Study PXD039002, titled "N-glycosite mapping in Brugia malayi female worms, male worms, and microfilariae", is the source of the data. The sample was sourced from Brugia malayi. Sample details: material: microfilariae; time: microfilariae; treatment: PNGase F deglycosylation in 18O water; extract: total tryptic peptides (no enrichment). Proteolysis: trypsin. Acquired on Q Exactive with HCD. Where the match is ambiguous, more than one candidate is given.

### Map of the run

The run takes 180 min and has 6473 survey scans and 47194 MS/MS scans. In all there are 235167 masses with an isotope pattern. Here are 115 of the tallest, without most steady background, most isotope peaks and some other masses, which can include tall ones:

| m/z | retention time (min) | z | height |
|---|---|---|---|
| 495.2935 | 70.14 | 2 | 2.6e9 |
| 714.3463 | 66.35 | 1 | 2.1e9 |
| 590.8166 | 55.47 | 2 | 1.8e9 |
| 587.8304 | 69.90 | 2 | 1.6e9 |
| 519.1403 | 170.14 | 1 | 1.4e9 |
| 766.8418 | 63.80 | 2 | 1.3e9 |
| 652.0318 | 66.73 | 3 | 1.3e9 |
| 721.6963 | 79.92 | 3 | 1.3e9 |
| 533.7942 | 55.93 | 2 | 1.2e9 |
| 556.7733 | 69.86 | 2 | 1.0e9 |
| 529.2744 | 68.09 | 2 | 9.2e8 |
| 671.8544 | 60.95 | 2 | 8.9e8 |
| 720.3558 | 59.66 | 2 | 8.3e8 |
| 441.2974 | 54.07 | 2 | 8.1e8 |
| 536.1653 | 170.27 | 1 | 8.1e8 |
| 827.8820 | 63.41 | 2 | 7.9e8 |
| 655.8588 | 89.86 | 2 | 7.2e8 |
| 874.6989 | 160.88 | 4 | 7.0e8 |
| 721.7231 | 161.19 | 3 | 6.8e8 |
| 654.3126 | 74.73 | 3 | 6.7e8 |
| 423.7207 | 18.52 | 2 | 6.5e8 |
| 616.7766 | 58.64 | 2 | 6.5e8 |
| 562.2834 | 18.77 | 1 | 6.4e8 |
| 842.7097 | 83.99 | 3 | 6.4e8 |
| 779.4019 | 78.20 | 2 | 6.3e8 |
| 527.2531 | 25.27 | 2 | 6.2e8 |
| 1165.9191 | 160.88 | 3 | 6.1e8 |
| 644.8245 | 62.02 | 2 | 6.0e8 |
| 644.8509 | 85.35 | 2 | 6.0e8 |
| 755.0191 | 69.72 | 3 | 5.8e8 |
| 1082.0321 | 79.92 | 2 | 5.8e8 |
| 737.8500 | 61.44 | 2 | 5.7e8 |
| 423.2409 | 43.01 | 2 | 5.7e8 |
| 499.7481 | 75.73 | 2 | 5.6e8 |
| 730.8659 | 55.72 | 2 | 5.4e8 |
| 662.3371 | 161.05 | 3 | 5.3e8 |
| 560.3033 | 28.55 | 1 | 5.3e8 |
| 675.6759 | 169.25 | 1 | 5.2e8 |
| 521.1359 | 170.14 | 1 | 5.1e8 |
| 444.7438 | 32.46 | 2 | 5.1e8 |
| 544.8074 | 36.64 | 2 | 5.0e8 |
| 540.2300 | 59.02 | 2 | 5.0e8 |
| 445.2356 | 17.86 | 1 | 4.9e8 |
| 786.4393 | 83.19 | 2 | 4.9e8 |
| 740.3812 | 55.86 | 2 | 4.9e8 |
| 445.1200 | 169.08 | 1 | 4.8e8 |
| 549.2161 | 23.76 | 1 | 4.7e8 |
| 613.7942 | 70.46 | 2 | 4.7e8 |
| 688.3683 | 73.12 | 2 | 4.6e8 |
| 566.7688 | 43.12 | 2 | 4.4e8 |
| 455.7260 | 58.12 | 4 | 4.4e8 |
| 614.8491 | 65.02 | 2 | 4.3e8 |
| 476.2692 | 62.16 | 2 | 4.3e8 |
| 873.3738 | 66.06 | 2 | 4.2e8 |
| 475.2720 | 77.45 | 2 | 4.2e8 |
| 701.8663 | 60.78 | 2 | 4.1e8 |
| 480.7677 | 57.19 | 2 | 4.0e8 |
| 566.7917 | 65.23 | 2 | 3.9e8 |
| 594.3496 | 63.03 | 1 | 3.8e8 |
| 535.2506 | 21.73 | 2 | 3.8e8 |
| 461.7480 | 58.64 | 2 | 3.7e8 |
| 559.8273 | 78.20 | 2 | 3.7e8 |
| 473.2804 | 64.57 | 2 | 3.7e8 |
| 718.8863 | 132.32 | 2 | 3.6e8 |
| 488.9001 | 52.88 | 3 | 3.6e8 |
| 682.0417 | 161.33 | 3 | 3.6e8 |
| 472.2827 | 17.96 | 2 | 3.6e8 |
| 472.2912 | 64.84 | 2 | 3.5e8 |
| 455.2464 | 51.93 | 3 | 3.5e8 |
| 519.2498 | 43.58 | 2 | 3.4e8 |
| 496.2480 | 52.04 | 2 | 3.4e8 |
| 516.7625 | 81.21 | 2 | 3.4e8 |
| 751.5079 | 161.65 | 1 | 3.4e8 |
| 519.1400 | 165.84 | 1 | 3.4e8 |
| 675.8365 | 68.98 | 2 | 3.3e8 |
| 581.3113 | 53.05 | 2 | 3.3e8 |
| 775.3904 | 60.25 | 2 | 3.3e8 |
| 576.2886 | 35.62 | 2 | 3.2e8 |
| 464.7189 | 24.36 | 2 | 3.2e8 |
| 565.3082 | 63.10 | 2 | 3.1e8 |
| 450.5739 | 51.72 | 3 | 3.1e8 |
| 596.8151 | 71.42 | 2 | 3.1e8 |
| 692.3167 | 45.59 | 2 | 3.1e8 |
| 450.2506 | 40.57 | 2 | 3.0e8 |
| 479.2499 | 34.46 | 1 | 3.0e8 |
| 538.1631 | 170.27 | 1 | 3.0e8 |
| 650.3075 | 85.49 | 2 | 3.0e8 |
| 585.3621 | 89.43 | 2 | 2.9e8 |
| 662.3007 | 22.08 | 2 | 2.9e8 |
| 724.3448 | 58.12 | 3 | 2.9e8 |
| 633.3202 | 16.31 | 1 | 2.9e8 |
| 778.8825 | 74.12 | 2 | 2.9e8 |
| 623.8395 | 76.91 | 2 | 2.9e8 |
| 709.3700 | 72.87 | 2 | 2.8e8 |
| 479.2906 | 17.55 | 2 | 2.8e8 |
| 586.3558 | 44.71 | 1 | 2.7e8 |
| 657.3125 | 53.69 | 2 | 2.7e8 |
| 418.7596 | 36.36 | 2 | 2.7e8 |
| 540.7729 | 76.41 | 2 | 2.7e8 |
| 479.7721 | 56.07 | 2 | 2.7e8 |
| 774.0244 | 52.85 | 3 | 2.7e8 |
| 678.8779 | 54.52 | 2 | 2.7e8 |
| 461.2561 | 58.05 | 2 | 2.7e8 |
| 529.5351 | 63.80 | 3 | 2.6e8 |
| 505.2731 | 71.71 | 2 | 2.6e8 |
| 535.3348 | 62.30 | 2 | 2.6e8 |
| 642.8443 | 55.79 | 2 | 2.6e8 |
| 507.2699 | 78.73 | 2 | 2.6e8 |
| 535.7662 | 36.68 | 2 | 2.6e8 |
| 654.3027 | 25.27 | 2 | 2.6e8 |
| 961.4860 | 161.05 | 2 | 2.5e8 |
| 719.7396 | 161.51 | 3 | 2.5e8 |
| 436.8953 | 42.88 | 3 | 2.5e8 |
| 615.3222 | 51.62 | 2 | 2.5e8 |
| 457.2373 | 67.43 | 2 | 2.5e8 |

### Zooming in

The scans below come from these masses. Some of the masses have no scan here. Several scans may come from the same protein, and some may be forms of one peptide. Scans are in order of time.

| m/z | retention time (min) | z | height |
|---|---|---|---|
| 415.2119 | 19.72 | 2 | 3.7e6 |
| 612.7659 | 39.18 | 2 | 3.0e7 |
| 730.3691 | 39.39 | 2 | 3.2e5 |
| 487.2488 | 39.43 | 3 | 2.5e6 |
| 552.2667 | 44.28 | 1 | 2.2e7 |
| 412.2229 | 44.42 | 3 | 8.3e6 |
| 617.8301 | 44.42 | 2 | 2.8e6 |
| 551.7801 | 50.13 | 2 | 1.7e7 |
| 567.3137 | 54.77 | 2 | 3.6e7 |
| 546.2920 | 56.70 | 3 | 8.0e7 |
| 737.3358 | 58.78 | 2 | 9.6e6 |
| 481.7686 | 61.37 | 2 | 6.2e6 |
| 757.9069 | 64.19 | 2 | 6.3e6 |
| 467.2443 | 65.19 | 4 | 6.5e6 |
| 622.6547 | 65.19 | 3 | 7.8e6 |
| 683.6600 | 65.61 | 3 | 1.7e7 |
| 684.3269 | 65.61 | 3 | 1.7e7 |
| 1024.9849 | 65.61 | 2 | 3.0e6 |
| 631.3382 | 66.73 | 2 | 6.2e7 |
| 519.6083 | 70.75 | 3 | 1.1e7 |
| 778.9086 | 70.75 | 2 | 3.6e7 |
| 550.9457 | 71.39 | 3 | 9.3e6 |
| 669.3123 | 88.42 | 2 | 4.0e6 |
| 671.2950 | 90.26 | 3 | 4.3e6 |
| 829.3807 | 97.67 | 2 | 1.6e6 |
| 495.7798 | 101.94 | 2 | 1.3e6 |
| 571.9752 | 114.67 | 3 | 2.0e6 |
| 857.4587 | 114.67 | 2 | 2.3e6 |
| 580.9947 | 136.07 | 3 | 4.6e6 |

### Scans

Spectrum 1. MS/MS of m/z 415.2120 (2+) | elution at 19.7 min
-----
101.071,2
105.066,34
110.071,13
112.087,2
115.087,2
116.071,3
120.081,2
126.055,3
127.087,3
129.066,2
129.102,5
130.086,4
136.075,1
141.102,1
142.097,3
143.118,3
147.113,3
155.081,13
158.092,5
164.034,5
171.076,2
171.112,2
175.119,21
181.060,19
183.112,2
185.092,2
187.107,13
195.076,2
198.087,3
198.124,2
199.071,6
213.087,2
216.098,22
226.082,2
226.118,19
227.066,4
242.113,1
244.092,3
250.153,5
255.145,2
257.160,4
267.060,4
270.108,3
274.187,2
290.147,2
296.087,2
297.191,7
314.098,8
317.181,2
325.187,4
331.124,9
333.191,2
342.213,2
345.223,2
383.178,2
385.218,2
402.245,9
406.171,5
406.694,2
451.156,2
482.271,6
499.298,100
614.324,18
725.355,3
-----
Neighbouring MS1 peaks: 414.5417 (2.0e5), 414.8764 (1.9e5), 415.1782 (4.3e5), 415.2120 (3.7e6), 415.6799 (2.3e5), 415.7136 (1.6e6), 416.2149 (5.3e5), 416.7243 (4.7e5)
Top hit: SQDPGAVR
Confidence: high
Protein: Stress-induced-phosphoprotein 1 (bma-sti-1, A0A0J9Y4X1)
Identified fragments:
y1 175.119
y2 274.187
y3 345.223
y4 402.245
y5 499.298
y5^2 250.153
y6 614.324
b2 216.098
b3 331.124
y1-NH3 158.092
y2-NH3 257.160
y4-NH3 385.218
y5-NH3 482.271
y7-NH3 725.355
b2-H2O 198.087
b2-NH3 199.071
b3-NH3 314.098
parent-NH3^2 406.694
internal-PG-CO 127.087
internal-GA 129.066
internal-AV-CO 143.118
internal-PG 155.081
internal-AV 171.112
internal-DP-CO 185.092
internal-DP 213.087
internal-PGA 226.118
internal-QD 244.092
internal-DPG 270.108
internal-PGAV 325.187
immonium Q 101.071
immonium R-NH3 112.087

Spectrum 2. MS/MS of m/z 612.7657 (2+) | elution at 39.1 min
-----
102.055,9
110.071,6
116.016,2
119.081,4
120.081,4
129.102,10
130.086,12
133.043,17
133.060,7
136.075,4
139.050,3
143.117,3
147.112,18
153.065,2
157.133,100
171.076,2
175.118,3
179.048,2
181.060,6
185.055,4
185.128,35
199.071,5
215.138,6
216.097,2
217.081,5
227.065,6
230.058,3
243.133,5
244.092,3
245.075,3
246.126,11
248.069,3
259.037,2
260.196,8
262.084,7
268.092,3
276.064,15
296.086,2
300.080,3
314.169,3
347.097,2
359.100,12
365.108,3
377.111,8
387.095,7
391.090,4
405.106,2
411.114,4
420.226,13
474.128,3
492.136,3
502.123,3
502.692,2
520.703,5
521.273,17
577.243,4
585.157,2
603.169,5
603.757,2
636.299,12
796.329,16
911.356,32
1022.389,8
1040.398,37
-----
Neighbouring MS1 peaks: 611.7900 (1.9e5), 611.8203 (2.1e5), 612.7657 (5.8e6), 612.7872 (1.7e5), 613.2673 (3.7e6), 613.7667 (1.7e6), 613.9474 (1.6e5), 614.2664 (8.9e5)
Top hit: ALEDC(cam)DTC(cam)IK
Confidence: high
Protein: Stress-induced-phosphoprotein 1 (bma-sti-1, A0A0J9Y4X1)
Identified fragments:
y1 147.112
y2 260.196
y3 420.226
y4 521.273
y5 636.299
y6 796.329
y7 911.356
y8 1040.398
y8^2 520.703
y9^2 577.243
b2 185.128
b3 314.169
y1-H2O 129.102
y1-NH3 130.086
y8-H2O 1022.389
a2 157.133
parent-H2O^2 603.757
internal-DT-H2O 199.071
internal-LE-CO 215.138
internal-DT 217.081
internal-ED-H2O 227.065
internal-LE 243.133
internal-ED 245.075
internal-DC(cam)-CO 248.069
internal-TC(cam) 262.084
internal-DC(cam) 276.064
internal-C(cam)DT-H2O 359.100
internal-C(cam)DT 377.111
internal-EDC(cam)-H2O 387.095
internal-DC(cam)D 391.090
internal-EDC(cam) 405.106
internal-DC(cam)DT 492.136
immonium E 102.055
immonium C(cam) 133.043

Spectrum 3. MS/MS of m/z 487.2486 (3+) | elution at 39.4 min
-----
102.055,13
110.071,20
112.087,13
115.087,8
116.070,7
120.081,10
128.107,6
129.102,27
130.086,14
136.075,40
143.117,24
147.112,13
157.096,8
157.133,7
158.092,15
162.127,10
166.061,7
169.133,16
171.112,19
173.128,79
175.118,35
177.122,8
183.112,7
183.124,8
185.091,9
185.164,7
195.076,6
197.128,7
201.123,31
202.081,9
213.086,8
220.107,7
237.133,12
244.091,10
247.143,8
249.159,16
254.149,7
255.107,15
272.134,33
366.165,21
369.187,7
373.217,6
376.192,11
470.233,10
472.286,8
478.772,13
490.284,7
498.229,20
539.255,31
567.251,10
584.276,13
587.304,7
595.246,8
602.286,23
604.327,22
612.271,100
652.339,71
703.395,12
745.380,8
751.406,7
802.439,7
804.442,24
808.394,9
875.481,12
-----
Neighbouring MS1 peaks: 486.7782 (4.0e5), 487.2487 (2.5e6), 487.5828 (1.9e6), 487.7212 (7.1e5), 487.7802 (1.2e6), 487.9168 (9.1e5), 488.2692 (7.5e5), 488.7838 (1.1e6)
Top hit: RDPENPVLYSNR
Confidence: high
Protein: Stress-induced-phosphoprotein 1 (bma-sti-1, A0A0J9Y4X1)
Identified fragments:
y1 175.118
y3 376.192
y4 539.255
y5 652.339
y6 751.406
b2 272.134
b3 369.187
b4 498.229
b5 612.271
b7 808.394
y1-NH3 158.092
b2-NH3 255.107
b5-NH3 595.246
a4 470.233
a5 584.276
immonium E 102.055
immonium R-NH3 112.087
immonium Y 136.075

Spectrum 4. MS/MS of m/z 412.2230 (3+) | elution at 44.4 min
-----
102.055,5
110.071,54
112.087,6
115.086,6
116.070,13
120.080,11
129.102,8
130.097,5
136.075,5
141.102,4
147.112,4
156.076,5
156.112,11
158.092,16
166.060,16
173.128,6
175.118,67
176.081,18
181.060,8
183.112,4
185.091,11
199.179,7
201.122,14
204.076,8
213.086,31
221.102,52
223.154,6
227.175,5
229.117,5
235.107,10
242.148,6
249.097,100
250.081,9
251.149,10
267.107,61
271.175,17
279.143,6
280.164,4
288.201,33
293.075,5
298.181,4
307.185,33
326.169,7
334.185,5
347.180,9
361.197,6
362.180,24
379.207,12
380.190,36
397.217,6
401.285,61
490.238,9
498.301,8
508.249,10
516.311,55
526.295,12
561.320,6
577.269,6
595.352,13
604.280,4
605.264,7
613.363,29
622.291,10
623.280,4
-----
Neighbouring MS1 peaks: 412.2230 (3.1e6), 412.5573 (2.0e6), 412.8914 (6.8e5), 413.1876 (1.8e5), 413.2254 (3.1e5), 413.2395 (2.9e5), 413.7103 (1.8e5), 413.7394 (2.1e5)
Top hit: EHLQNPDILR
Confidence: high
Protein: Stress-induced-phosphoprotein 1 (bma-sti-1, A0A0J9Y4X1)
Identified fragments:
y1 175.118
y2 288.201
y3 401.285
y4 516.311
y5 613.363
y5^2 307.185
b2 267.107
b3 380.190
b4 508.249
b5 622.291
y1-NH3 158.092
y2-NH3 271.175
y4-H2O 498.301
y5-H2O 595.352
y5-H2O^2 298.181
b2-H2O 249.097
b3-H2O 362.180
b4-H2O 490.238
b5-H2O 604.280
b5-NH3 605.264
a1 102.055
internal-PD-CO 185.091
internal-IL-CO 199.179
internal-DI-CO 201.122
internal-PD 213.086
internal-HL-CO 223.154
internal-IL 227.175
internal-DI 229.117
internal-LQ 242.148
internal-HL 251.149
internal-PDI 326.169
internal-HLQ 379.207
immonium H 110.071
immonium R-NH3 112.087

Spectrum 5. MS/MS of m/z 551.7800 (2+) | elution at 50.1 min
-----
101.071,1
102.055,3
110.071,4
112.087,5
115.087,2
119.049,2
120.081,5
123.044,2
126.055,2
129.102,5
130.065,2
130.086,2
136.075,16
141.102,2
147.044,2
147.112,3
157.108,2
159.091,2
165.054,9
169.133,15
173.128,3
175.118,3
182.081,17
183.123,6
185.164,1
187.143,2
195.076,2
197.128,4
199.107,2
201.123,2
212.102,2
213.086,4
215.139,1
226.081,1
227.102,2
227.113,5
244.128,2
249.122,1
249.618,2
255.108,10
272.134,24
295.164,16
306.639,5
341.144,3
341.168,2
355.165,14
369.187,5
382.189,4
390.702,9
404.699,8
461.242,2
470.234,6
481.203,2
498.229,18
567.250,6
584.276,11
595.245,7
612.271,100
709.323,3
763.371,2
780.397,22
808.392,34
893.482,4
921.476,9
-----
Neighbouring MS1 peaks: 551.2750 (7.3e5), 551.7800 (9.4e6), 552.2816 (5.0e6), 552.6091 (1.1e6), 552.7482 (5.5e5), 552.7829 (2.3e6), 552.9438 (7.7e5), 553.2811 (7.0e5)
Relative to scan 3, this peptide measures about 357.18 Da lighter. Recurring here: that scan's b2, b3, b4, b5 and b7. Moved by the same mass: scan 3's y4 to 182.081 (y1 here), y5 to 295.164 (y2 here).
Top hit: RDPENPVLY
Confidence: high
Protein: Stress-induced-phosphoprotein 1 (bma-sti-1, A0A0J9Y4X1)
Identified fragments:
y1 182.081
y2 295.164
b2 272.134
b3 369.187
b4 498.229
b4^2 249.618
b5 612.271
b5^2 306.639
b6 709.323
b6^2 355.165
b7 808.392
b7^2 404.699
b8 921.476
b8^2 461.242
b2-NH3 255.108
b4-NH3 481.203
b5-NH3 595.245
a4 470.234
a5 584.276
a7 780.397
a8 893.482
internal-PV-CO 169.133
internal-PV 197.128
internal-PE-CO 199.107
internal-NP 212.102
internal-DP 213.086
internal-PE 227.102
internal-PEN 341.144
immonium E 102.055
immonium R-NH3 112.087
immonium Y 136.075

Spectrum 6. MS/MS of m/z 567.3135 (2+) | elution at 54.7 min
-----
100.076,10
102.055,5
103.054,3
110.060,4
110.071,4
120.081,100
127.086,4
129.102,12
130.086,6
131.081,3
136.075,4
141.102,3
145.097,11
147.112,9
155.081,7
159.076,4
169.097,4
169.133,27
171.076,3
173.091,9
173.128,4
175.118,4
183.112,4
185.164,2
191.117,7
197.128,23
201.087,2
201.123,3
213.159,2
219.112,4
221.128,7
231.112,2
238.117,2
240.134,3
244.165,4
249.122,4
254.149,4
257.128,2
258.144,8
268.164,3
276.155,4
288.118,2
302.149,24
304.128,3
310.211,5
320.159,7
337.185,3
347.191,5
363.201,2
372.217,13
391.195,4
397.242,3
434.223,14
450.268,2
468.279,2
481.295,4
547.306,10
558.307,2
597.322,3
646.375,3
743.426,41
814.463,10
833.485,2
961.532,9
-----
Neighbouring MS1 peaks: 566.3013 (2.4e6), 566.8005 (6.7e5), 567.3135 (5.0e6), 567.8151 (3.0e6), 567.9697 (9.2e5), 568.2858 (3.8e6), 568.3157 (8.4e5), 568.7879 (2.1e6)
Top hit: ATFAPVISAEK
Confidence: high
Protein: Tubulin alpha chain (bma-mec-12, A0A0I9N4L1)
Identified fragments:
y1 147.112
y2 276.155
y3 347.191
y4 434.223
y5 547.306
y6 646.375
y7 743.426
y7^2 372.217
y8 814.463
y9 961.532
b2 173.091
b3 320.159
b4 391.195
y1-H2O 129.102
y1-NH3 130.086
y2-H2O 258.144
b2-H2O 155.081
b3-H2O 302.149
a2 145.097
a4 363.201
parent-H2O^2 558.307
internal-SA-CO 131.081
internal-AP-CO 141.102
internal-SA 159.076
internal-AP 169.097
internal-PV-CO 169.133
internal-IS-CO 173.128
internal-IS-H2O 183.112
internal-VI-CO 185.164
internal-FA-CO 191.117
internal-PV 197.128
internal-AE 201.087
internal-IS 201.123
internal-VI 213.159
internal-FA 219.112
internal-TF-CO 221.128
internal-TF-H2O 231.112
internal-TF 249.122
internal-APV 268.164
internal-SAE 288.118
internal-PVI 310.211
internal-PVIS 397.242
internal-PVISA 468.279
internal-PVISAE 597.322
immonium E 102.055
immonium F 120.081

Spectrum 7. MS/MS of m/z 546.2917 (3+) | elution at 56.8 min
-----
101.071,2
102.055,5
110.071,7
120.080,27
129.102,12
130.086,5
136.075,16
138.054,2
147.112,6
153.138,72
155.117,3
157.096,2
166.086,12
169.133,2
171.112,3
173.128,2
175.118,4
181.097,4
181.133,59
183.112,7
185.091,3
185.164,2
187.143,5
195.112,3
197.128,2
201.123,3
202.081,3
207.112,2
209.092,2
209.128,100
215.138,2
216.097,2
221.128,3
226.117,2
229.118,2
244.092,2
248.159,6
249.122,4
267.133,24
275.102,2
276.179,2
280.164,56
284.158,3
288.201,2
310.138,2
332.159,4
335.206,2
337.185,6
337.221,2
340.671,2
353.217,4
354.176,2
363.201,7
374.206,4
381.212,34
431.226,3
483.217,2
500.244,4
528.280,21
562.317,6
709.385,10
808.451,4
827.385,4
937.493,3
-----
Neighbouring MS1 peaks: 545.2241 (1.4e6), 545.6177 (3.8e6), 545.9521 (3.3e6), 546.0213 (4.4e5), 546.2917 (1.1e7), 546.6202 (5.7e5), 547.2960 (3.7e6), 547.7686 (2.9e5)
Top hit: KNEQPTEVFSNLTK with an M+2 precursor
Confidence: fairly high
Protein: BMA-HMG-5, isoform a (bma-hmg-5, A0A0K0JTK4)
Identified fragments:
y1 147.112
y2 248.159
y5 562.317
y6 709.385
y7 808.451
y8 937.493
b4 500.244
b7 827.385
y1-H2O 129.102
y1-NH3 130.086
b2-NH3 226.117
b3-H2O 354.176
b4-NH3 483.217
b6-H2O^2 340.671
immonium Q 101.071
immonium E 102.055
immonium F 120.080

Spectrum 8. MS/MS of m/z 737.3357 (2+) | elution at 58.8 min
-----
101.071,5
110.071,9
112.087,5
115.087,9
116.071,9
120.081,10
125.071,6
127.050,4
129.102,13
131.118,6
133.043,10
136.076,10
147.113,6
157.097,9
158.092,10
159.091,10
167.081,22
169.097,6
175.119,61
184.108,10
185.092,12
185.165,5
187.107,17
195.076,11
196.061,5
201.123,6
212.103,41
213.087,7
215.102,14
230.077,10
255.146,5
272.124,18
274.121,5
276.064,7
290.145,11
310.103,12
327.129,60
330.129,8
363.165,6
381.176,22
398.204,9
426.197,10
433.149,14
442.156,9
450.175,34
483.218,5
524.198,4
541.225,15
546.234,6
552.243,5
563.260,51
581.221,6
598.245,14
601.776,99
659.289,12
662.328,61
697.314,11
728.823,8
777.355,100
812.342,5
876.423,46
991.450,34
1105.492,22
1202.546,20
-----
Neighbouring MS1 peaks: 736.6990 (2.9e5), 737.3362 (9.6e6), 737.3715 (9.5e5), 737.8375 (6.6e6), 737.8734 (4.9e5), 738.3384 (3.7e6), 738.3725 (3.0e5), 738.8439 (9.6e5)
Top hit: VGDPNDVDVLC(cam)DR
Confidence: high
Protein: BMA-DNJ-7, isoform a (Bma-dnj-7, A0A0I9N506)
Identified fragments:
y1 175.119
y2 290.145
y3 450.175
y4 563.260
y5 662.328
y6 777.355
y7 876.423
y8 991.450
y9 1105.492
y10 1202.546
y10^2 601.776
y11^2 659.289
b2 157.097
b3 272.124
b5 483.218
b6 598.245
b7 697.314
b8 812.342
y1-NH3 158.092
y3-NH3 433.149
y4-NH3 546.234
b6-NH3 581.221
a2 129.102
parent-NH3^2 728.823
internal-PN-CO 184.108
internal-DP-CO 185.092
internal-DV-CO 187.107
internal-PN 212.103
internal-DP 213.087
internal-DV 215.102
internal-ND 230.077
internal-LC(cam) 274.121
internal-C(cam)D 276.064
internal-DPN 327.129
internal-DVD 330.129
internal-PNDV 426.197
internal-DPND 442.156
internal-PNDVD 541.225
immonium R-NH3 112.087
immonium C(cam) 133.043

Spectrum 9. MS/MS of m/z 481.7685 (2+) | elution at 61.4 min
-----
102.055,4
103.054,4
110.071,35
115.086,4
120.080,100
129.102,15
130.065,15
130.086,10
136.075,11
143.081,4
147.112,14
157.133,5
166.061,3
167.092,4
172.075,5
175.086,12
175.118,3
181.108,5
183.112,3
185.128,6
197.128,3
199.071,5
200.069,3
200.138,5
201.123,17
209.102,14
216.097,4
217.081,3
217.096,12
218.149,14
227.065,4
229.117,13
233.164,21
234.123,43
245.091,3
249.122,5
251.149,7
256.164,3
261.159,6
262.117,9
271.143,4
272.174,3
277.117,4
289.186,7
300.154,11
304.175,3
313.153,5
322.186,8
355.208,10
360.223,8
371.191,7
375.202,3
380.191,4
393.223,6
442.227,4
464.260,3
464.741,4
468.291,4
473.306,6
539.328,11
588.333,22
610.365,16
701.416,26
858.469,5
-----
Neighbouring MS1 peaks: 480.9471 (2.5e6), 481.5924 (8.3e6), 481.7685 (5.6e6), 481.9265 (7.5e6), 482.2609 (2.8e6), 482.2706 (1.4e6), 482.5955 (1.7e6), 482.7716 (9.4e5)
Top hit: NFIDIAAAK
Confidence: high
Protein: BMA-DNJ-7, isoform a (Bma-dnj-7, A0A0I9N506)
Identified fragments:
y1 147.112
y2 218.149
y3 289.186
y4 360.223
y5 473.306
y6 588.333
y7 701.416
b2 262.117
b3 375.202
y1-H2O 129.102
y1-NH3 130.086
y2-H2O 200.138
y2-NH3 201.123
b2-NH3 245.091
a2 234.123
internal-AA-CO 115.086
internal-AA 143.081
internal-IA-CO 157.133
internal-IA 185.128
internal-ID 229.117
internal-FI-CO 233.164
internal-IAA 256.164
internal-FI 261.159
internal-DIA 300.154
internal-DIAA 371.191
immonium F 120.080

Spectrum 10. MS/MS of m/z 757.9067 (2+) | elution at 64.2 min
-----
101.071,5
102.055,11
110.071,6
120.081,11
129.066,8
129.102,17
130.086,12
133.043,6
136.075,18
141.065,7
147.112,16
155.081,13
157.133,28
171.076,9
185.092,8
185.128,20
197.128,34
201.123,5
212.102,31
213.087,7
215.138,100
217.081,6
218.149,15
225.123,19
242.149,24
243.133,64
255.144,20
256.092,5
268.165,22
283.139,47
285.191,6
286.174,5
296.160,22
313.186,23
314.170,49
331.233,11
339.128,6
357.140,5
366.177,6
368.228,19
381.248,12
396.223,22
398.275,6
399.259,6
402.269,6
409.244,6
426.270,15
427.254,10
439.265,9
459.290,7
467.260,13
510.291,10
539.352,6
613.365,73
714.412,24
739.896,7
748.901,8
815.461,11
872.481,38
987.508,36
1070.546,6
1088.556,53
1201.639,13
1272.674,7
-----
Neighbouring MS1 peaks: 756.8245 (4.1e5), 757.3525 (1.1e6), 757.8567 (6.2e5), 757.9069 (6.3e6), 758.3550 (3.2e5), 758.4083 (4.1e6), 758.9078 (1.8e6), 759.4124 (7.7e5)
Top hit: ELALTDGTTPGGALAK
Confidence: high
Protein: Pre-mRNA-splicing factor RBM22 (Bma-rbm-22, A0A4E9ET39)
Identified fragments:
y1 147.112
y2 218.149
y3 331.233
y4 402.269
y5 459.290
y7 613.365
y8 714.412
y9 815.461
y10 872.481
y11 987.508
y12 1088.556
y13 1201.639
y14 1272.674
b2 243.133
b3 314.170
b4 427.254
y1-H2O 129.102
y1-NH3 130.086
y2-NH3 201.123
y12-H2O 1070.546
b2-H2O 225.123
b3-H2O 296.160
b4-H2O 409.244
b5-H2O 510.291
a1 102.055
a2 215.138
a3 286.174
a4 399.259
parent-H2O^2 748.901
internal-GA-CO 101.071
internal-GA 129.066
internal-PG 155.081
internal-LA-CO 157.133
internal-LA 185.128
internal-PGG 212.102
internal-TD 217.081
internal-GAL 242.149
internal-PGGA 283.139
internal-GALA 313.186
internal-PGGAL 396.223
internal-PGGALA 467.260

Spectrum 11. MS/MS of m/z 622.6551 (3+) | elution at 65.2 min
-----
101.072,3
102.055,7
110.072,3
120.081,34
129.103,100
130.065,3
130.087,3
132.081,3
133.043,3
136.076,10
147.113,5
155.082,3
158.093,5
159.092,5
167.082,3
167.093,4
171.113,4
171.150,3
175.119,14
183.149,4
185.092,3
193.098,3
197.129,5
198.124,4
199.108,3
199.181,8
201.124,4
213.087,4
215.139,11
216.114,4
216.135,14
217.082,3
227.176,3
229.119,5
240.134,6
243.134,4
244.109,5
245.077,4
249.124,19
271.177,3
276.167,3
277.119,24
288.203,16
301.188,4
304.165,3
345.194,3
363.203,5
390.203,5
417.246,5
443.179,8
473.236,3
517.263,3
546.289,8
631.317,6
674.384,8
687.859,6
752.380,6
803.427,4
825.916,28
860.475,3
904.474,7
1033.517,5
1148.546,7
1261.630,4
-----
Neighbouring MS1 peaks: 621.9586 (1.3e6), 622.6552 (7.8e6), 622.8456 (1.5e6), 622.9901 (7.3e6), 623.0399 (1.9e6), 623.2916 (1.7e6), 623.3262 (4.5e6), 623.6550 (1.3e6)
Top hit: SKFELLDETEKEELR
Confidence: high
Protein: BMA-HMG-5, isoform a (bma-hmg-5, A0A0K0JTK4)
Identified fragments:
y1 175.119
y2 288.203
y3 417.246
y4 546.289
y5 674.384
y6 803.427
y7 904.474
y8 1033.517
y8^2 517.263
y9 1148.546
y10 1261.630
y10^2 631.317
y11^2 687.859
y12^2 752.380
y13^2 825.916
b2 216.135
b3 363.203
y1-NH3 158.093
y2-NH3 271.177
b2-H2O 198.124
b2-NH3 199.108
b3-H2O 345.194
b8-NH3^2 473.236
internal-FEL 390.203
immonium E 102.055
immonium F 120.081

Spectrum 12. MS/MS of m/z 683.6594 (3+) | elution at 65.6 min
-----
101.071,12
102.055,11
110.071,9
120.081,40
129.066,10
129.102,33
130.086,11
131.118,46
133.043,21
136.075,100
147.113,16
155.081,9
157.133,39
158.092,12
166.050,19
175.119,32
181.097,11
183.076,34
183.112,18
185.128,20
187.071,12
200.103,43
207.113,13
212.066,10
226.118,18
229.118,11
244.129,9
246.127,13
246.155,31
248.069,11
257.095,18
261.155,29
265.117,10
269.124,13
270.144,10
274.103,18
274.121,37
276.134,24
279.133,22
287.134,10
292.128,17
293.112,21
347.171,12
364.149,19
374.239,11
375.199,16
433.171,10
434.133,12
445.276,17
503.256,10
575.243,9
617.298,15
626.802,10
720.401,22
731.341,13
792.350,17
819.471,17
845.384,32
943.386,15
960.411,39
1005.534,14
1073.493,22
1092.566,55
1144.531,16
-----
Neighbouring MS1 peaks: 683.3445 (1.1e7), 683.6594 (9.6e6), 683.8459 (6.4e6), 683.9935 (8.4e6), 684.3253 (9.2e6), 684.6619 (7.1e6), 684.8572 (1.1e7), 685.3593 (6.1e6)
Top hit: AQSAYEAALALDNNNQEAR
Confidence: high
Protein: Stress-induced-phosphoprotein 1 (bma-sti-1, A0A0J9Y4X1)
Identified fragments:
y1 175.119
y2 246.155
y3 375.199
y4 503.256
y5 617.298
y6 731.341
y7 845.384
y8 960.411
y9 1073.493
y10 1144.531
b2 200.103
b3 287.134
b8 792.350
y1-NH3 158.092
y8-NH3 943.386
b2-NH3 183.076
b3-H2O 269.124
internal-AYE 364.149
immonium Q 101.071
immonium E 102.055
immonium Y 136.075
Probable co-eluting peptide: IC(cam)SGEVFQALNK/2 at m/z 683.34, with y1 147.113, y2 261.155, b2 274.121, y3 374.239, y4 445.276, y6 720.401, y7 819.471, y9 1005.534, y10 1092.566

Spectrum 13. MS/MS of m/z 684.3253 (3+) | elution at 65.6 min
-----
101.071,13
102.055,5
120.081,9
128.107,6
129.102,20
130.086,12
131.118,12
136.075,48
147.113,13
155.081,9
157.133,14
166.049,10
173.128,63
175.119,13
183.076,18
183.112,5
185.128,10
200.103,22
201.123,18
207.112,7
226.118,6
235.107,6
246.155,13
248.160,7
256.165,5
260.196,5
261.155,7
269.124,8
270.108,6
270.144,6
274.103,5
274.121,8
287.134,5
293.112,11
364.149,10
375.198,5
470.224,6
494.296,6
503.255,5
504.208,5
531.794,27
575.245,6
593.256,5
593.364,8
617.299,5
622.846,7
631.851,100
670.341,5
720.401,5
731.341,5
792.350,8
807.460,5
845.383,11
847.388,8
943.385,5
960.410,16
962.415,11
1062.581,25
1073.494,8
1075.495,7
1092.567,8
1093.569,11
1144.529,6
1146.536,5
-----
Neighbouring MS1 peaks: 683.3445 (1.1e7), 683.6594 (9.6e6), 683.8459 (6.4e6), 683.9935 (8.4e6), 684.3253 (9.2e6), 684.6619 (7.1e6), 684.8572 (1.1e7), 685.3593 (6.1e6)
Top hit: AQSAYEAALALDNNNQEAR with an M+2 precursor
Confidence: high
Protein: Stress-induced-phosphoprotein 1 (bma-sti-1, A0A0J9Y4X1)
Identified fragments:
y1 175.119
y2 246.155
y3 375.198
y4 503.255
y5 617.299
y6 731.341
y7 845.383
y8 960.410
y9 1073.494
y10 1144.529
b2 200.103
b3 287.134
b8 792.350
y8-NH3 943.385
b2-NH3 183.076
b3-H2O 269.124
b3-NH3 270.108
b5-NH3 504.208
internal-AAL 256.165
internal-AYE 364.149
immonium Q 101.071
immonium E 102.055
immonium Y 136.075

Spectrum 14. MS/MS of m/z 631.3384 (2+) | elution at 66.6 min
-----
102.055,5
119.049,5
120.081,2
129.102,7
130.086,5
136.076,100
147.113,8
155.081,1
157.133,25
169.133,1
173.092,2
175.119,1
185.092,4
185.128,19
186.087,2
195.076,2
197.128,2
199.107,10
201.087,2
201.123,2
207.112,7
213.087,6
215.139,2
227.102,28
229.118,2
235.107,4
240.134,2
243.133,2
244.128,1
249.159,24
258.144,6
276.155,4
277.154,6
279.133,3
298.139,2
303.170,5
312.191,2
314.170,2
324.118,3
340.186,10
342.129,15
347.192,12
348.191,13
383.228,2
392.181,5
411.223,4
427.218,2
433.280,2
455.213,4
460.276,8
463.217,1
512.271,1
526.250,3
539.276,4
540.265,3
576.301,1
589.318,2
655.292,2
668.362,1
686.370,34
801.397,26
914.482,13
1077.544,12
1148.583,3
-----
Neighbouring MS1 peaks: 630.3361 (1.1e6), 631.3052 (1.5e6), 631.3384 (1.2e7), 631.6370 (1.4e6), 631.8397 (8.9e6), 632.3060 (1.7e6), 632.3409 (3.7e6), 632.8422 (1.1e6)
Top hit: LAYIDPEIAEK
Confidence: high
Protein: Stress-induced-phosphoprotein 1 (bma-sti-1, A0A0J9Y4X1)
Identified fragments:
y1 147.113
y2 276.155
y3 347.192
y4 460.276
y5 589.318
y6 686.370
y7 801.397
y8 914.482
y9 1077.544
y9^2 539.276
y10 1148.583
b2 185.128
b3 348.191
b5 576.301
y1-H2O 129.102
y1-NH3 130.086
y2-H2O 258.144
y6-H2O 668.362
a2 157.133
internal-AE-CO 173.092
internal-DP-CO 185.092
internal-PE-CO 199.107
internal-AE 201.087
internal-ID-CO 201.123
internal-AY-CO 207.112
internal-DP 213.087
internal-EI-CO 215.139
internal-PE 227.102
internal-ID 229.118
internal-AY 235.107
internal-EI 243.133
internal-YI-CO 249.159
internal-YI 277.154
internal-EIA 314.170
internal-DPE-H2O 324.118
internal-PEI 340.186
internal-DPE 342.129
internal-YID 392.181
internal-PEIA 411.223
internal-IDPE 455.213
internal-AYID 463.217
internal-PEIAE 540.265
immonium E 102.055
immonium Y 136.076

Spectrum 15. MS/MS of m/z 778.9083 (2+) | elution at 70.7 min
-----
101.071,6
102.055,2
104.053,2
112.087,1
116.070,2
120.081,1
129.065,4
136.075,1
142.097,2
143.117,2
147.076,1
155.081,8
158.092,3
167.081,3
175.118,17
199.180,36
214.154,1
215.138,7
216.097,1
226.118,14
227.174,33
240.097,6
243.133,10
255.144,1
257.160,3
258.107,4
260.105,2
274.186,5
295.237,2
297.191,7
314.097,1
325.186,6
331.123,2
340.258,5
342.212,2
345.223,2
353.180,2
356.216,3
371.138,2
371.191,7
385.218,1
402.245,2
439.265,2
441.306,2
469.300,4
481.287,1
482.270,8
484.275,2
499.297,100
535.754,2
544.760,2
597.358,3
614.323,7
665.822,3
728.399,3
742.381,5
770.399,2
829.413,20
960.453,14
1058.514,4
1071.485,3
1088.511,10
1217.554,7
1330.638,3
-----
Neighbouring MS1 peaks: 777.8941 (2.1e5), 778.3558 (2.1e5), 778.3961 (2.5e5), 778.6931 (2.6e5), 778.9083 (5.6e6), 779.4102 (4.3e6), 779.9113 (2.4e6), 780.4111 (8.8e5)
Relative to scan 1, this peptide measures about 727.39 Da heavier. Recurring here: that scan's y1, y2, y3, y4, y5 and y6. Shifted by that mass: scan 1's b3 to 1058.514 (b9 here).
Top hit: LLLEQMSQDPGAVR
Confidence: high
Protein: Stress-induced-phosphoprotein 1 (bma-sti-1, A0A0J9Y4X1)
Identified fragments:
y1 175.118
y2 274.186
y3 345.223
y4 402.245
y5 499.297
y6 614.323
y7 742.381
y8 829.413
y9 960.453
y10 1088.511
y10^2 544.760
y11 1217.554
y12 1330.638
y12^2 665.822
b2 227.174
b3 340.258
b4 469.300
b5 597.358
b6 728.399
b9 1058.514
y1-NH3 158.092
y2-NH3 257.160
y4-NH3 385.218
y5-NH3 482.270
y10-NH3 1071.485
y10-H2O^2 535.754
a2 199.180
a4 441.306
parent-NH3^2 770.399
internal-GA 129.065
internal-PG 155.081
internal-LE-CO 215.138
internal-SQ 216.097
internal-PGA 226.118
internal-EQ-H2O 240.097
internal-LE 243.133
internal-EQ 258.107
internal-QM 260.105
internal-PGAV 325.186
internal-SQD 331.123
internal-LEQ-H2O 353.180
internal-LLE 356.216
internal-LEQ 371.191
internal-LLEQ 484.275
immonium Q 101.071
immonium E 102.055
immonium M 104.053
immonium R-NH3 112.087

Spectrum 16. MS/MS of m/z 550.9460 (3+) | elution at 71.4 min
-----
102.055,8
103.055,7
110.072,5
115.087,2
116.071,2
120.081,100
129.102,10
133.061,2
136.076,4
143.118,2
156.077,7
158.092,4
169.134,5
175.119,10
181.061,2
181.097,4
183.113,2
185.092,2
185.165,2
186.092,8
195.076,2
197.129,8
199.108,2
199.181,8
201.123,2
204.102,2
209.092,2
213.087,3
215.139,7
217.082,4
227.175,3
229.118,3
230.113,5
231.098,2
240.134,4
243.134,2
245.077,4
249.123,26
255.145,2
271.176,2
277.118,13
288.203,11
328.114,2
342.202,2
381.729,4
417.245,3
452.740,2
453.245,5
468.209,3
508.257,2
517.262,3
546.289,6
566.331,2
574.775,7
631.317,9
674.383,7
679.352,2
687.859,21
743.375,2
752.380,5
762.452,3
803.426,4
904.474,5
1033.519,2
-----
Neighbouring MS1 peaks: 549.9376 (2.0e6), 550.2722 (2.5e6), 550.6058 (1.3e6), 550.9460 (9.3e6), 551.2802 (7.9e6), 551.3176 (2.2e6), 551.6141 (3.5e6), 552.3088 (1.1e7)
Against scan 11, this peptide measures about 215.13 Da lighter. Recurring here: scan 11's y5, y6, y7, y8, y8^2, y10^2, y11^2 and y12^2.
Top hit: FELLDETEKEELR
Confidence: high
Protein: BMA-HMG-5, isoform a (bma-hmg-5, A0A0K0JTK4)
Identified fragments:
y1 175.119
y2 288.203
y3 417.245
y4 546.289
y5 674.383
y6 803.426
y7 904.474
y7^2 452.740
y8 1033.519
y8^2 517.262
y9^2 574.775
y10^2 631.317
y11^2 687.859
y12^2 752.380
b2 277.118
y1-NH3 158.092
y2-NH3 271.176
y8-H2O^2 508.257
y11-NH3^2 679.352
y12-H2O^2 743.375
a2 249.123
internal-LL-CO 199.181
internal-LD-CO 201.123
internal-ET-H2O 213.087
internal-EL-CO 215.139
internal-DE-CO 217.082
internal-LL 227.175
internal-LD 229.118
internal-ET 231.098
internal-EL 243.134
internal-DE 245.077
internal-LLD 342.202
immonium E 102.055
immonium F 120.081

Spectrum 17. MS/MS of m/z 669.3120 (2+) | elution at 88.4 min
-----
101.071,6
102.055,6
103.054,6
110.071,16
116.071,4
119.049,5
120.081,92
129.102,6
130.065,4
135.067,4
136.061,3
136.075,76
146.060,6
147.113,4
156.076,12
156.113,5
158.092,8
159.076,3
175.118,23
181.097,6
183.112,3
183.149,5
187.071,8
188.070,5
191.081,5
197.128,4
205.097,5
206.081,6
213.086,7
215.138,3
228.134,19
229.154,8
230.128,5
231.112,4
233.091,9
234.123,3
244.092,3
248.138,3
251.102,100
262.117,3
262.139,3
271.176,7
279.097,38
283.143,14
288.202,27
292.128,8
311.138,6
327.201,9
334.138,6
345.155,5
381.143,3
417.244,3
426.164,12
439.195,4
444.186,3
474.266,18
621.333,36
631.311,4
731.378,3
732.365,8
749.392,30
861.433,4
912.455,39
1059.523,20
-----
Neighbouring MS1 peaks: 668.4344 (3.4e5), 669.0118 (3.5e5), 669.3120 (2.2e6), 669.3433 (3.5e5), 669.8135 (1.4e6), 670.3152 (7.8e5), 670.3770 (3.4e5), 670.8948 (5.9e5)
Top hit: DYFYQFGEIR
Confidence: high
Protein: Pre-mRNA-splicing factor RBM22 (Bma-rbm-22, A0A4E9ET39)
Identified fragments:
y1 175.118
y2 288.202
y3 417.244
y4 474.266
y5 621.333
y6 749.392
y7 912.455
y8 1059.523
b2 279.097
b3 426.164
y1-NH3 158.092
y2-NH3 271.176
y6-H2O 731.378
y6-NH3 732.365
a2 251.102
internal-GE-CO 159.076
internal-GE 187.071
internal-FG 205.097
internal-YF-CO 283.143
internal-YQ 292.128
internal-YF 311.138
internal-FGE 334.138
internal-FYQ 439.195
immonium Q 101.071
immonium E 102.055
immonium F 120.081
immonium Y 136.075

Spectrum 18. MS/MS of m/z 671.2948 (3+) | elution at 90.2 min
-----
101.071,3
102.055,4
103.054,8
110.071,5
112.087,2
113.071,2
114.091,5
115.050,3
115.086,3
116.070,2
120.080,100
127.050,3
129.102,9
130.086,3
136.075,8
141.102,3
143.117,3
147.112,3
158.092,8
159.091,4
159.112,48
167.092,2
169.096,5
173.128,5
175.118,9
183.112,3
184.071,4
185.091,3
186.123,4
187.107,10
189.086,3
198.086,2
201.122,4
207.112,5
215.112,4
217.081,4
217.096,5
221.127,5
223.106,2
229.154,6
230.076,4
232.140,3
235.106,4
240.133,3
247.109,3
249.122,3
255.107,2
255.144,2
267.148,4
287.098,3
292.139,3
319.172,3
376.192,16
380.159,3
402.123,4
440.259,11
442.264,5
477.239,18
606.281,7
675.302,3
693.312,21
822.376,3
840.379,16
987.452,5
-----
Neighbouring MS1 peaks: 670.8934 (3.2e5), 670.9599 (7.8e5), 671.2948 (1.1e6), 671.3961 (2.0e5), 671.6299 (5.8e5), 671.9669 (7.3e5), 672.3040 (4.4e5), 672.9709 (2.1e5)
Top hit: SVGGGDDSFTTFFSETGSGR with an M+1 precursor
Confidence: high
Protein: Tubulin alpha chain (bma-mec-12, A0A0I9N4L1)
Identified fragments:
y1 175.118
y2 232.140
y3 319.172
y4 376.192
y5 477.239
y6 606.281
y7 693.312
y8 840.379
y9 987.452
b2 187.107
y1-NH3 158.092
y2-NH3 215.112
y7-H2O 675.302
y8-H2O 822.376
b2-H2O 169.096
a2 159.112
internal-GG 115.050
internal-SE-CO 189.086
internal-SF-CO 207.112
internal-SE 217.081
internal-SF-H2O 217.096
internal-FT-CO 221.127
internal-GGD 230.076
internal-SF 235.106
internal-FT 249.122
internal-GGGD 287.098
immonium E 102.055
immonium R-NH3 112.087
immonium F 120.080

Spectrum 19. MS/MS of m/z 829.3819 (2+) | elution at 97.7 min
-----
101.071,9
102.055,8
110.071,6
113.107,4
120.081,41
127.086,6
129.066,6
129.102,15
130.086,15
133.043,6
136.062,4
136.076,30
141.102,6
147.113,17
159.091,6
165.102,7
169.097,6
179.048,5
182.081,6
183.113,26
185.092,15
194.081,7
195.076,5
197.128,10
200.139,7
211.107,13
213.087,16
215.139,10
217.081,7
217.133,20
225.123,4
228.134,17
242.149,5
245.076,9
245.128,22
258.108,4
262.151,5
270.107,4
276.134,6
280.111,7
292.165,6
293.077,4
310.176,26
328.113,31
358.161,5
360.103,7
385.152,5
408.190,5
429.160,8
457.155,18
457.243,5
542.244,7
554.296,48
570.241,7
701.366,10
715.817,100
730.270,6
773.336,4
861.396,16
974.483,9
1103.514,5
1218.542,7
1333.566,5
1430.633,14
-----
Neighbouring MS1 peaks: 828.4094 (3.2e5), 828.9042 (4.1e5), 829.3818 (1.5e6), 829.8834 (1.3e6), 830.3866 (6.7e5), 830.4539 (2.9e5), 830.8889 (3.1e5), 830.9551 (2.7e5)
Top hit: LNPDDELC(cam)FPFYK
Confidence: high
Protein: BMA-DNJ-7, isoform a (Bma-dnj-7, A0A0I9N506)
Identified fragments:
y1 147.113
y2 310.176
y3 457.243
y4 554.296
y5 701.366
y6 861.396
y7 974.483
y8 1103.514
y9 1218.542
y10 1333.566
y11 1430.633
y11^2 715.817
b2 228.134
y1-H2O 129.102
y1-NH3 130.086
y2-H2O 292.165
b2-NH3 211.107
a2 200.139
internal-PD-CO 185.092
internal-PD 213.087
internal-DE-CO 217.081
internal-FP-CO 217.133
internal-DE 245.076
internal-FP 245.128
internal-PDD 328.113
internal-DEL 358.161
internal-DDE 360.103
internal-PFY 408.190
internal-PDDE 457.155
internal-PDDEL 570.241
internal-PDDELC(cam) 730.270
immonium E 102.055
immonium F 120.081
immonium C(cam) 133.043
immonium Y 136.076

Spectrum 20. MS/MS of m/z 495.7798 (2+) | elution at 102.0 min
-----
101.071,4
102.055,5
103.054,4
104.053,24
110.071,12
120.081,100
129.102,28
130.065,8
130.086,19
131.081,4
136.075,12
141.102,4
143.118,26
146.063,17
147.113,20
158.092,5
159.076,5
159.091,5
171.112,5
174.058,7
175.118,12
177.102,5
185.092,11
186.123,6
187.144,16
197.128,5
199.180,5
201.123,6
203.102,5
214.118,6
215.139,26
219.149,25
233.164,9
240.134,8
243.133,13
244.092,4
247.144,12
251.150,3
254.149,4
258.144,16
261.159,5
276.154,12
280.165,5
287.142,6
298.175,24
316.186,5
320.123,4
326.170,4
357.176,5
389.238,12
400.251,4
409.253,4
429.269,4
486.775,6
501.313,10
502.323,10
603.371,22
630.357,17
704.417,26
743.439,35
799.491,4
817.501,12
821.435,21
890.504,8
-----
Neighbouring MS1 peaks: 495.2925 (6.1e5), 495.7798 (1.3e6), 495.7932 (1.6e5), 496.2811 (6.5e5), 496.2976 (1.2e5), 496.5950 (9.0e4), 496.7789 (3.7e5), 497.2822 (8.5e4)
Top hit: (ac)-MLTTLIEK
Confidence: high
Protein: Bm9140 (Bm9140, A0A1I9GCX8)
Identified fragments:
y1 147.113
y2 276.154
y3 389.238
y4 502.323
y5 603.371
y6 704.417
y7 817.501
y7^2 409.253
b1 174.058
b2 287.142
y1-H2O 129.102
y1-NH3 130.086
y2-H2O 258.144
y7-H2O 799.491
y7-H2O^2 400.251
a1 146.063
parent-H2O^2 486.775
internal-LTT-H2O 298.175
internal-LTT 316.186
internal-LTTL 429.269
immonium E 102.055
immonium M 104.053

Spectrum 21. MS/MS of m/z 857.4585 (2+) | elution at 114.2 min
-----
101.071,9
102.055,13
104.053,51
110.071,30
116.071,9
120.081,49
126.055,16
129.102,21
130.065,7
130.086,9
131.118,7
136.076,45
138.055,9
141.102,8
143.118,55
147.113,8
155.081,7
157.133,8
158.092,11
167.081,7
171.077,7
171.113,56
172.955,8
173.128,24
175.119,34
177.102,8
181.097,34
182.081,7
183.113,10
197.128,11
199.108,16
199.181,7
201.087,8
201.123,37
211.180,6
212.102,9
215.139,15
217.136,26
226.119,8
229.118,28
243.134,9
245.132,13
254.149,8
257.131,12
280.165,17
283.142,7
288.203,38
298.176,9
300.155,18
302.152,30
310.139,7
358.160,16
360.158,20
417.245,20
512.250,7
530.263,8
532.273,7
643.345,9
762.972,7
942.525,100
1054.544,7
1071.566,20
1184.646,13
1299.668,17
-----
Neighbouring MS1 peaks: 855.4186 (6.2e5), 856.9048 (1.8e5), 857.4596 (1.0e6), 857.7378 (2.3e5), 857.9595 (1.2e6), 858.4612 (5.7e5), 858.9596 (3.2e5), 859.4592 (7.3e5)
Top hit: AVMIDLEPTVIDEIR
Confidence: high
Protein: Tubulin alpha chain (bma-mec-12, A0A0I9N4L1)
Identified fragments:
y1 175.119
y2 288.203
y3 417.245
y4 532.273
y8 942.525
y9 1071.566
y10 1184.646
y11 1299.668
b2 171.113
b3 302.152
b5 530.263
b6 643.345
y1-NH3 158.092
y9-NH3 1054.544
b5-H2O 512.250
a2 143.118
internal-TV-CO 173.128
internal-PT-H2O 181.097
internal-TV-H2O 183.113
internal-PT 199.108
internal-TV 201.123
internal-LE-CO 215.139
internal-MI-CO 217.136
internal-ID 229.118
internal-LE 243.134
internal-MI 245.132
internal-PTV-H2O 280.165
internal-PTV 298.176
internal-DLE 358.160
internal-MID 360.158
immonium E 102.055
immonium M 104.053

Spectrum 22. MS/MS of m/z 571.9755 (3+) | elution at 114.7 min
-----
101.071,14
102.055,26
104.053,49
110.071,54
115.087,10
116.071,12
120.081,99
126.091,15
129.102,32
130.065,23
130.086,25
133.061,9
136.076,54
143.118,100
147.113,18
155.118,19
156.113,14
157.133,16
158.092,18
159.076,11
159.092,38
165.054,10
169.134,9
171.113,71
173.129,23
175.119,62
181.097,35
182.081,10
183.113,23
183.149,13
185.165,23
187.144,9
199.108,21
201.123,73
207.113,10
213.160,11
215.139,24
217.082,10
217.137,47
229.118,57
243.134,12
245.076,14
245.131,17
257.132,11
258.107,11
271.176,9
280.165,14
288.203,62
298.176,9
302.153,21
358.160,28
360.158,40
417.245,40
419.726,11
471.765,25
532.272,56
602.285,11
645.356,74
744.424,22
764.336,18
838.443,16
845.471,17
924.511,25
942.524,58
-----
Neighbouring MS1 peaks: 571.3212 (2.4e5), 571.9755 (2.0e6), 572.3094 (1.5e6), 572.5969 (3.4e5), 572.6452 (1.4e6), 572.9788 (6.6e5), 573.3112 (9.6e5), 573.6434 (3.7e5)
The same neutral mass as scan 21, in a different charge state and at about the same time. Recurring here: that scan's b2, b3, y1, y2, y3, y4 and y8.
Top hit: AVMIDLEPTVIDEIR
Confidence: high
Protein: Tubulin alpha chain (bma-mec-12, A0A0I9N4L1)
Identified fragments:
y1 175.119
y2 288.203
y3 417.245
y4 532.272
y5 645.356
y6 744.424
y7 845.471
y8 942.524
y8^2 471.765
b2 171.113
b3 302.153
y1-NH3 158.092
y2-NH3 271.176
y8-H2O 924.511
a2 143.118
internal-PTV-H2O 280.165
internal-PTV 298.176
internal-DLE 358.160
internal-MID 360.158
immonium E 102.055
immonium M 104.053

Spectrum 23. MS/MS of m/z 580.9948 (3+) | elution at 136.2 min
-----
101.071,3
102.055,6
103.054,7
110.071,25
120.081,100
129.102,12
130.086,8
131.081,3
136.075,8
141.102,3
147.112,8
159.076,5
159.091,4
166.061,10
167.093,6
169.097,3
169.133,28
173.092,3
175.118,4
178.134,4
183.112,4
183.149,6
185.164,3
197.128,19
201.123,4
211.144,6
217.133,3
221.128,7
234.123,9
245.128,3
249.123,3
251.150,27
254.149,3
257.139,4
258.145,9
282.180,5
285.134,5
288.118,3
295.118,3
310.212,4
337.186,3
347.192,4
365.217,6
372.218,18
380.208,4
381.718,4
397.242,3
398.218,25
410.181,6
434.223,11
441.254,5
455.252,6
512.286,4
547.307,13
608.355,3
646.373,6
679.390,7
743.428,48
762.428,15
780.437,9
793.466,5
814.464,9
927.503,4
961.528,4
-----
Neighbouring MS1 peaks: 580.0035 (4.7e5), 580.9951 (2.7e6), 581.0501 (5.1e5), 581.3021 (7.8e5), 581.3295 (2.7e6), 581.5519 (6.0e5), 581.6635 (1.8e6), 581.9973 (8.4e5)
Against scan 6, this peptide measures about 607.35 Da heavier. The peaks in common include scan 6's y3, y4, y5, y6, y7, y7^2, y8 and y9. Moved by the same mass: scan 6's b2 to 780.437 (b7 here), b3 to 927.503 (b8 here).
Top hit: IHFPLATFAPVISAEK
Confidence: high
Protein: Tubulin alpha chain (bma-mec-12, A0A0I9N4L1)
Identified fragments:
y1 147.112
y3 347.192
y4 434.223
y5 547.307
y6 646.373
y7 743.428
y7^2 372.218
y8 814.464
y9 961.528
b2 251.150
b3 398.218
b5 608.355
b6 679.390
b7 780.437
b8 927.503
y1-H2O 129.102
y1-NH3 130.086
y2-H2O 258.145
b3-H2O 380.208
b7-H2O 762.428
b7-H2O^2 381.718
b8-H2O^2 455.252
internal-SA-CO 131.081
internal-AP-CO 141.102
internal-SA 159.076
internal-AP 169.097
internal-PV-CO 169.133
internal-AT 173.092
internal-IS-H2O 183.112
internal-PL-CO 183.149
internal-PV 197.128
internal-IS 201.123
internal-PL 211.144
internal-FP-CO 217.133
internal-TF-CO 221.128
internal-FP 245.128
internal-TF 249.123
internal-HF-CO 257.139
internal-PLA 282.180
internal-HF 285.134
internal-SAE 288.118
internal-PVI 310.212
internal-PVIS 397.242
immonium E 102.055
immonium H 110.071
immonium F 120.081

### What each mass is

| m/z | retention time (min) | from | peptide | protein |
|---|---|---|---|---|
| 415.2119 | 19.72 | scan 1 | SQDPGAVR | bma-sti-1 |
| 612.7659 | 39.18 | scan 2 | ALEDC(cam)DTC(cam)IK | bma-sti-1 |
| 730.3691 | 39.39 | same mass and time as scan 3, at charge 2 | RDPENPVLYSNR | bma-sti-1 |
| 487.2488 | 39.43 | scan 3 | RDPENPVLYSNR | bma-sti-1 |
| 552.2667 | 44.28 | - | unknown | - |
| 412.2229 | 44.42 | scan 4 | EHLQNPDILR | bma-sti-1 |
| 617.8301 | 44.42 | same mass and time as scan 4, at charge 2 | EHLQNPDILR | bma-sti-1 |
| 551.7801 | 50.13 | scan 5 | RDPENPVLY | bma-sti-1 |
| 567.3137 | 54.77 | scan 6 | ATFAPVISAEK | bma-mec-12 |
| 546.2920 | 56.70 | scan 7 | KNEQPTEVFSNLTK with an M+2 precursor | bma-hmg-5 |
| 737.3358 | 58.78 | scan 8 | VGDPNDVDVLC(cam)DR | Bma-dnj-7 |
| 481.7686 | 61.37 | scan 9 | NFIDIAAAK | Bma-dnj-7 |
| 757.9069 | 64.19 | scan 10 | ELALTDGTTPGGALAK | Bma-rbm-22 |
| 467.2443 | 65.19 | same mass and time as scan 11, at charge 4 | SKFELLDETEKEELR | bma-hmg-5 |
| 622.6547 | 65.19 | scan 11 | SKFELLDETEKEELR | bma-hmg-5 |
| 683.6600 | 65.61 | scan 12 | AQSAYEAALALDNNNQEAR | bma-sti-1 |
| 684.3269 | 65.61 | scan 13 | AQSAYEAALALDNNNQEAR with an M+2 precursor | bma-sti-1 |
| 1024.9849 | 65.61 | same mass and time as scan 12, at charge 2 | AQSAYEAALALDNNNQEAR | bma-sti-1 |
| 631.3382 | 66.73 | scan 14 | LAYIDPEIAEK | bma-sti-1 |
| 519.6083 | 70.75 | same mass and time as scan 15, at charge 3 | LLLEQMSQDPGAVR | bma-sti-1 |
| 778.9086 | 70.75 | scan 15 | LLLEQMSQDPGAVR | bma-sti-1 |
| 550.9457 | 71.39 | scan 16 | FELLDETEKEELR | bma-hmg-5 |
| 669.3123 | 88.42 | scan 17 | DYFYQFGEIR | Bma-rbm-22 |
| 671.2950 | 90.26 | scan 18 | SVGGGDDSFTTFFSETGSGR with an M+1 precursor | bma-mec-12 |
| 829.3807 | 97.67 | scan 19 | LNPDDELC(cam)FPFYK | Bma-dnj-7 |
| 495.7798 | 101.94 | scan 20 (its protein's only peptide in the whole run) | (ac)-MLTTLIEK | Bm9140 (A0A1I9GCX8) (rests on one peptide) |
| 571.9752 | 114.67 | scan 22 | AVMIDLEPTVIDEIR | bma-mec-12 |
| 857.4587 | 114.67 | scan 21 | AVMIDLEPTVIDEIR | bma-mec-12 |
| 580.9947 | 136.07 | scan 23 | IHFPLATFAPVISAEK | bma-mec-12 |

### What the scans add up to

- Scans 1, 2, 3, 4, 5, 12, 13, 14 and 15: 8 peptides of Stress-induced-phosphoprotein 1 (bma-sti-1, A0A0J9Y4X1). These scans cover residues 131-141, 168-179, 192-201, 226-244 and 282-305 of its 319 residues.
- Scans 6, 18, 21, 22 and 23: 4 peptides of Tubulin alpha chain (bma-mec-12, A0A0I9N4L1). These scans cover residues 64-83, 88-102 and 288-303 of its 480 residues.
- Scans 7, 11 and 16: 3 peptides of BMA-HMG-5, isoform a (bma-hmg-5, A0A0K0JTK4). These scans cover residues 84-97 and 123-137 of its 227 residues.
- Scans 8, 9 and 19: 3 peptides of BMA-DNJ-7, isoform a (Bma-dnj-7, A0A0I9N506). These scans cover residues 256-268, 340-352 and 444-452 of its 515 residues.
- Scans 10 and 17: 2 peptides of Pre-mRNA-splicing factor RBM22 (Bma-rbm-22, A0A4E9ET39). These scans cover residues 124-139 and 254-263 of its 407 residues.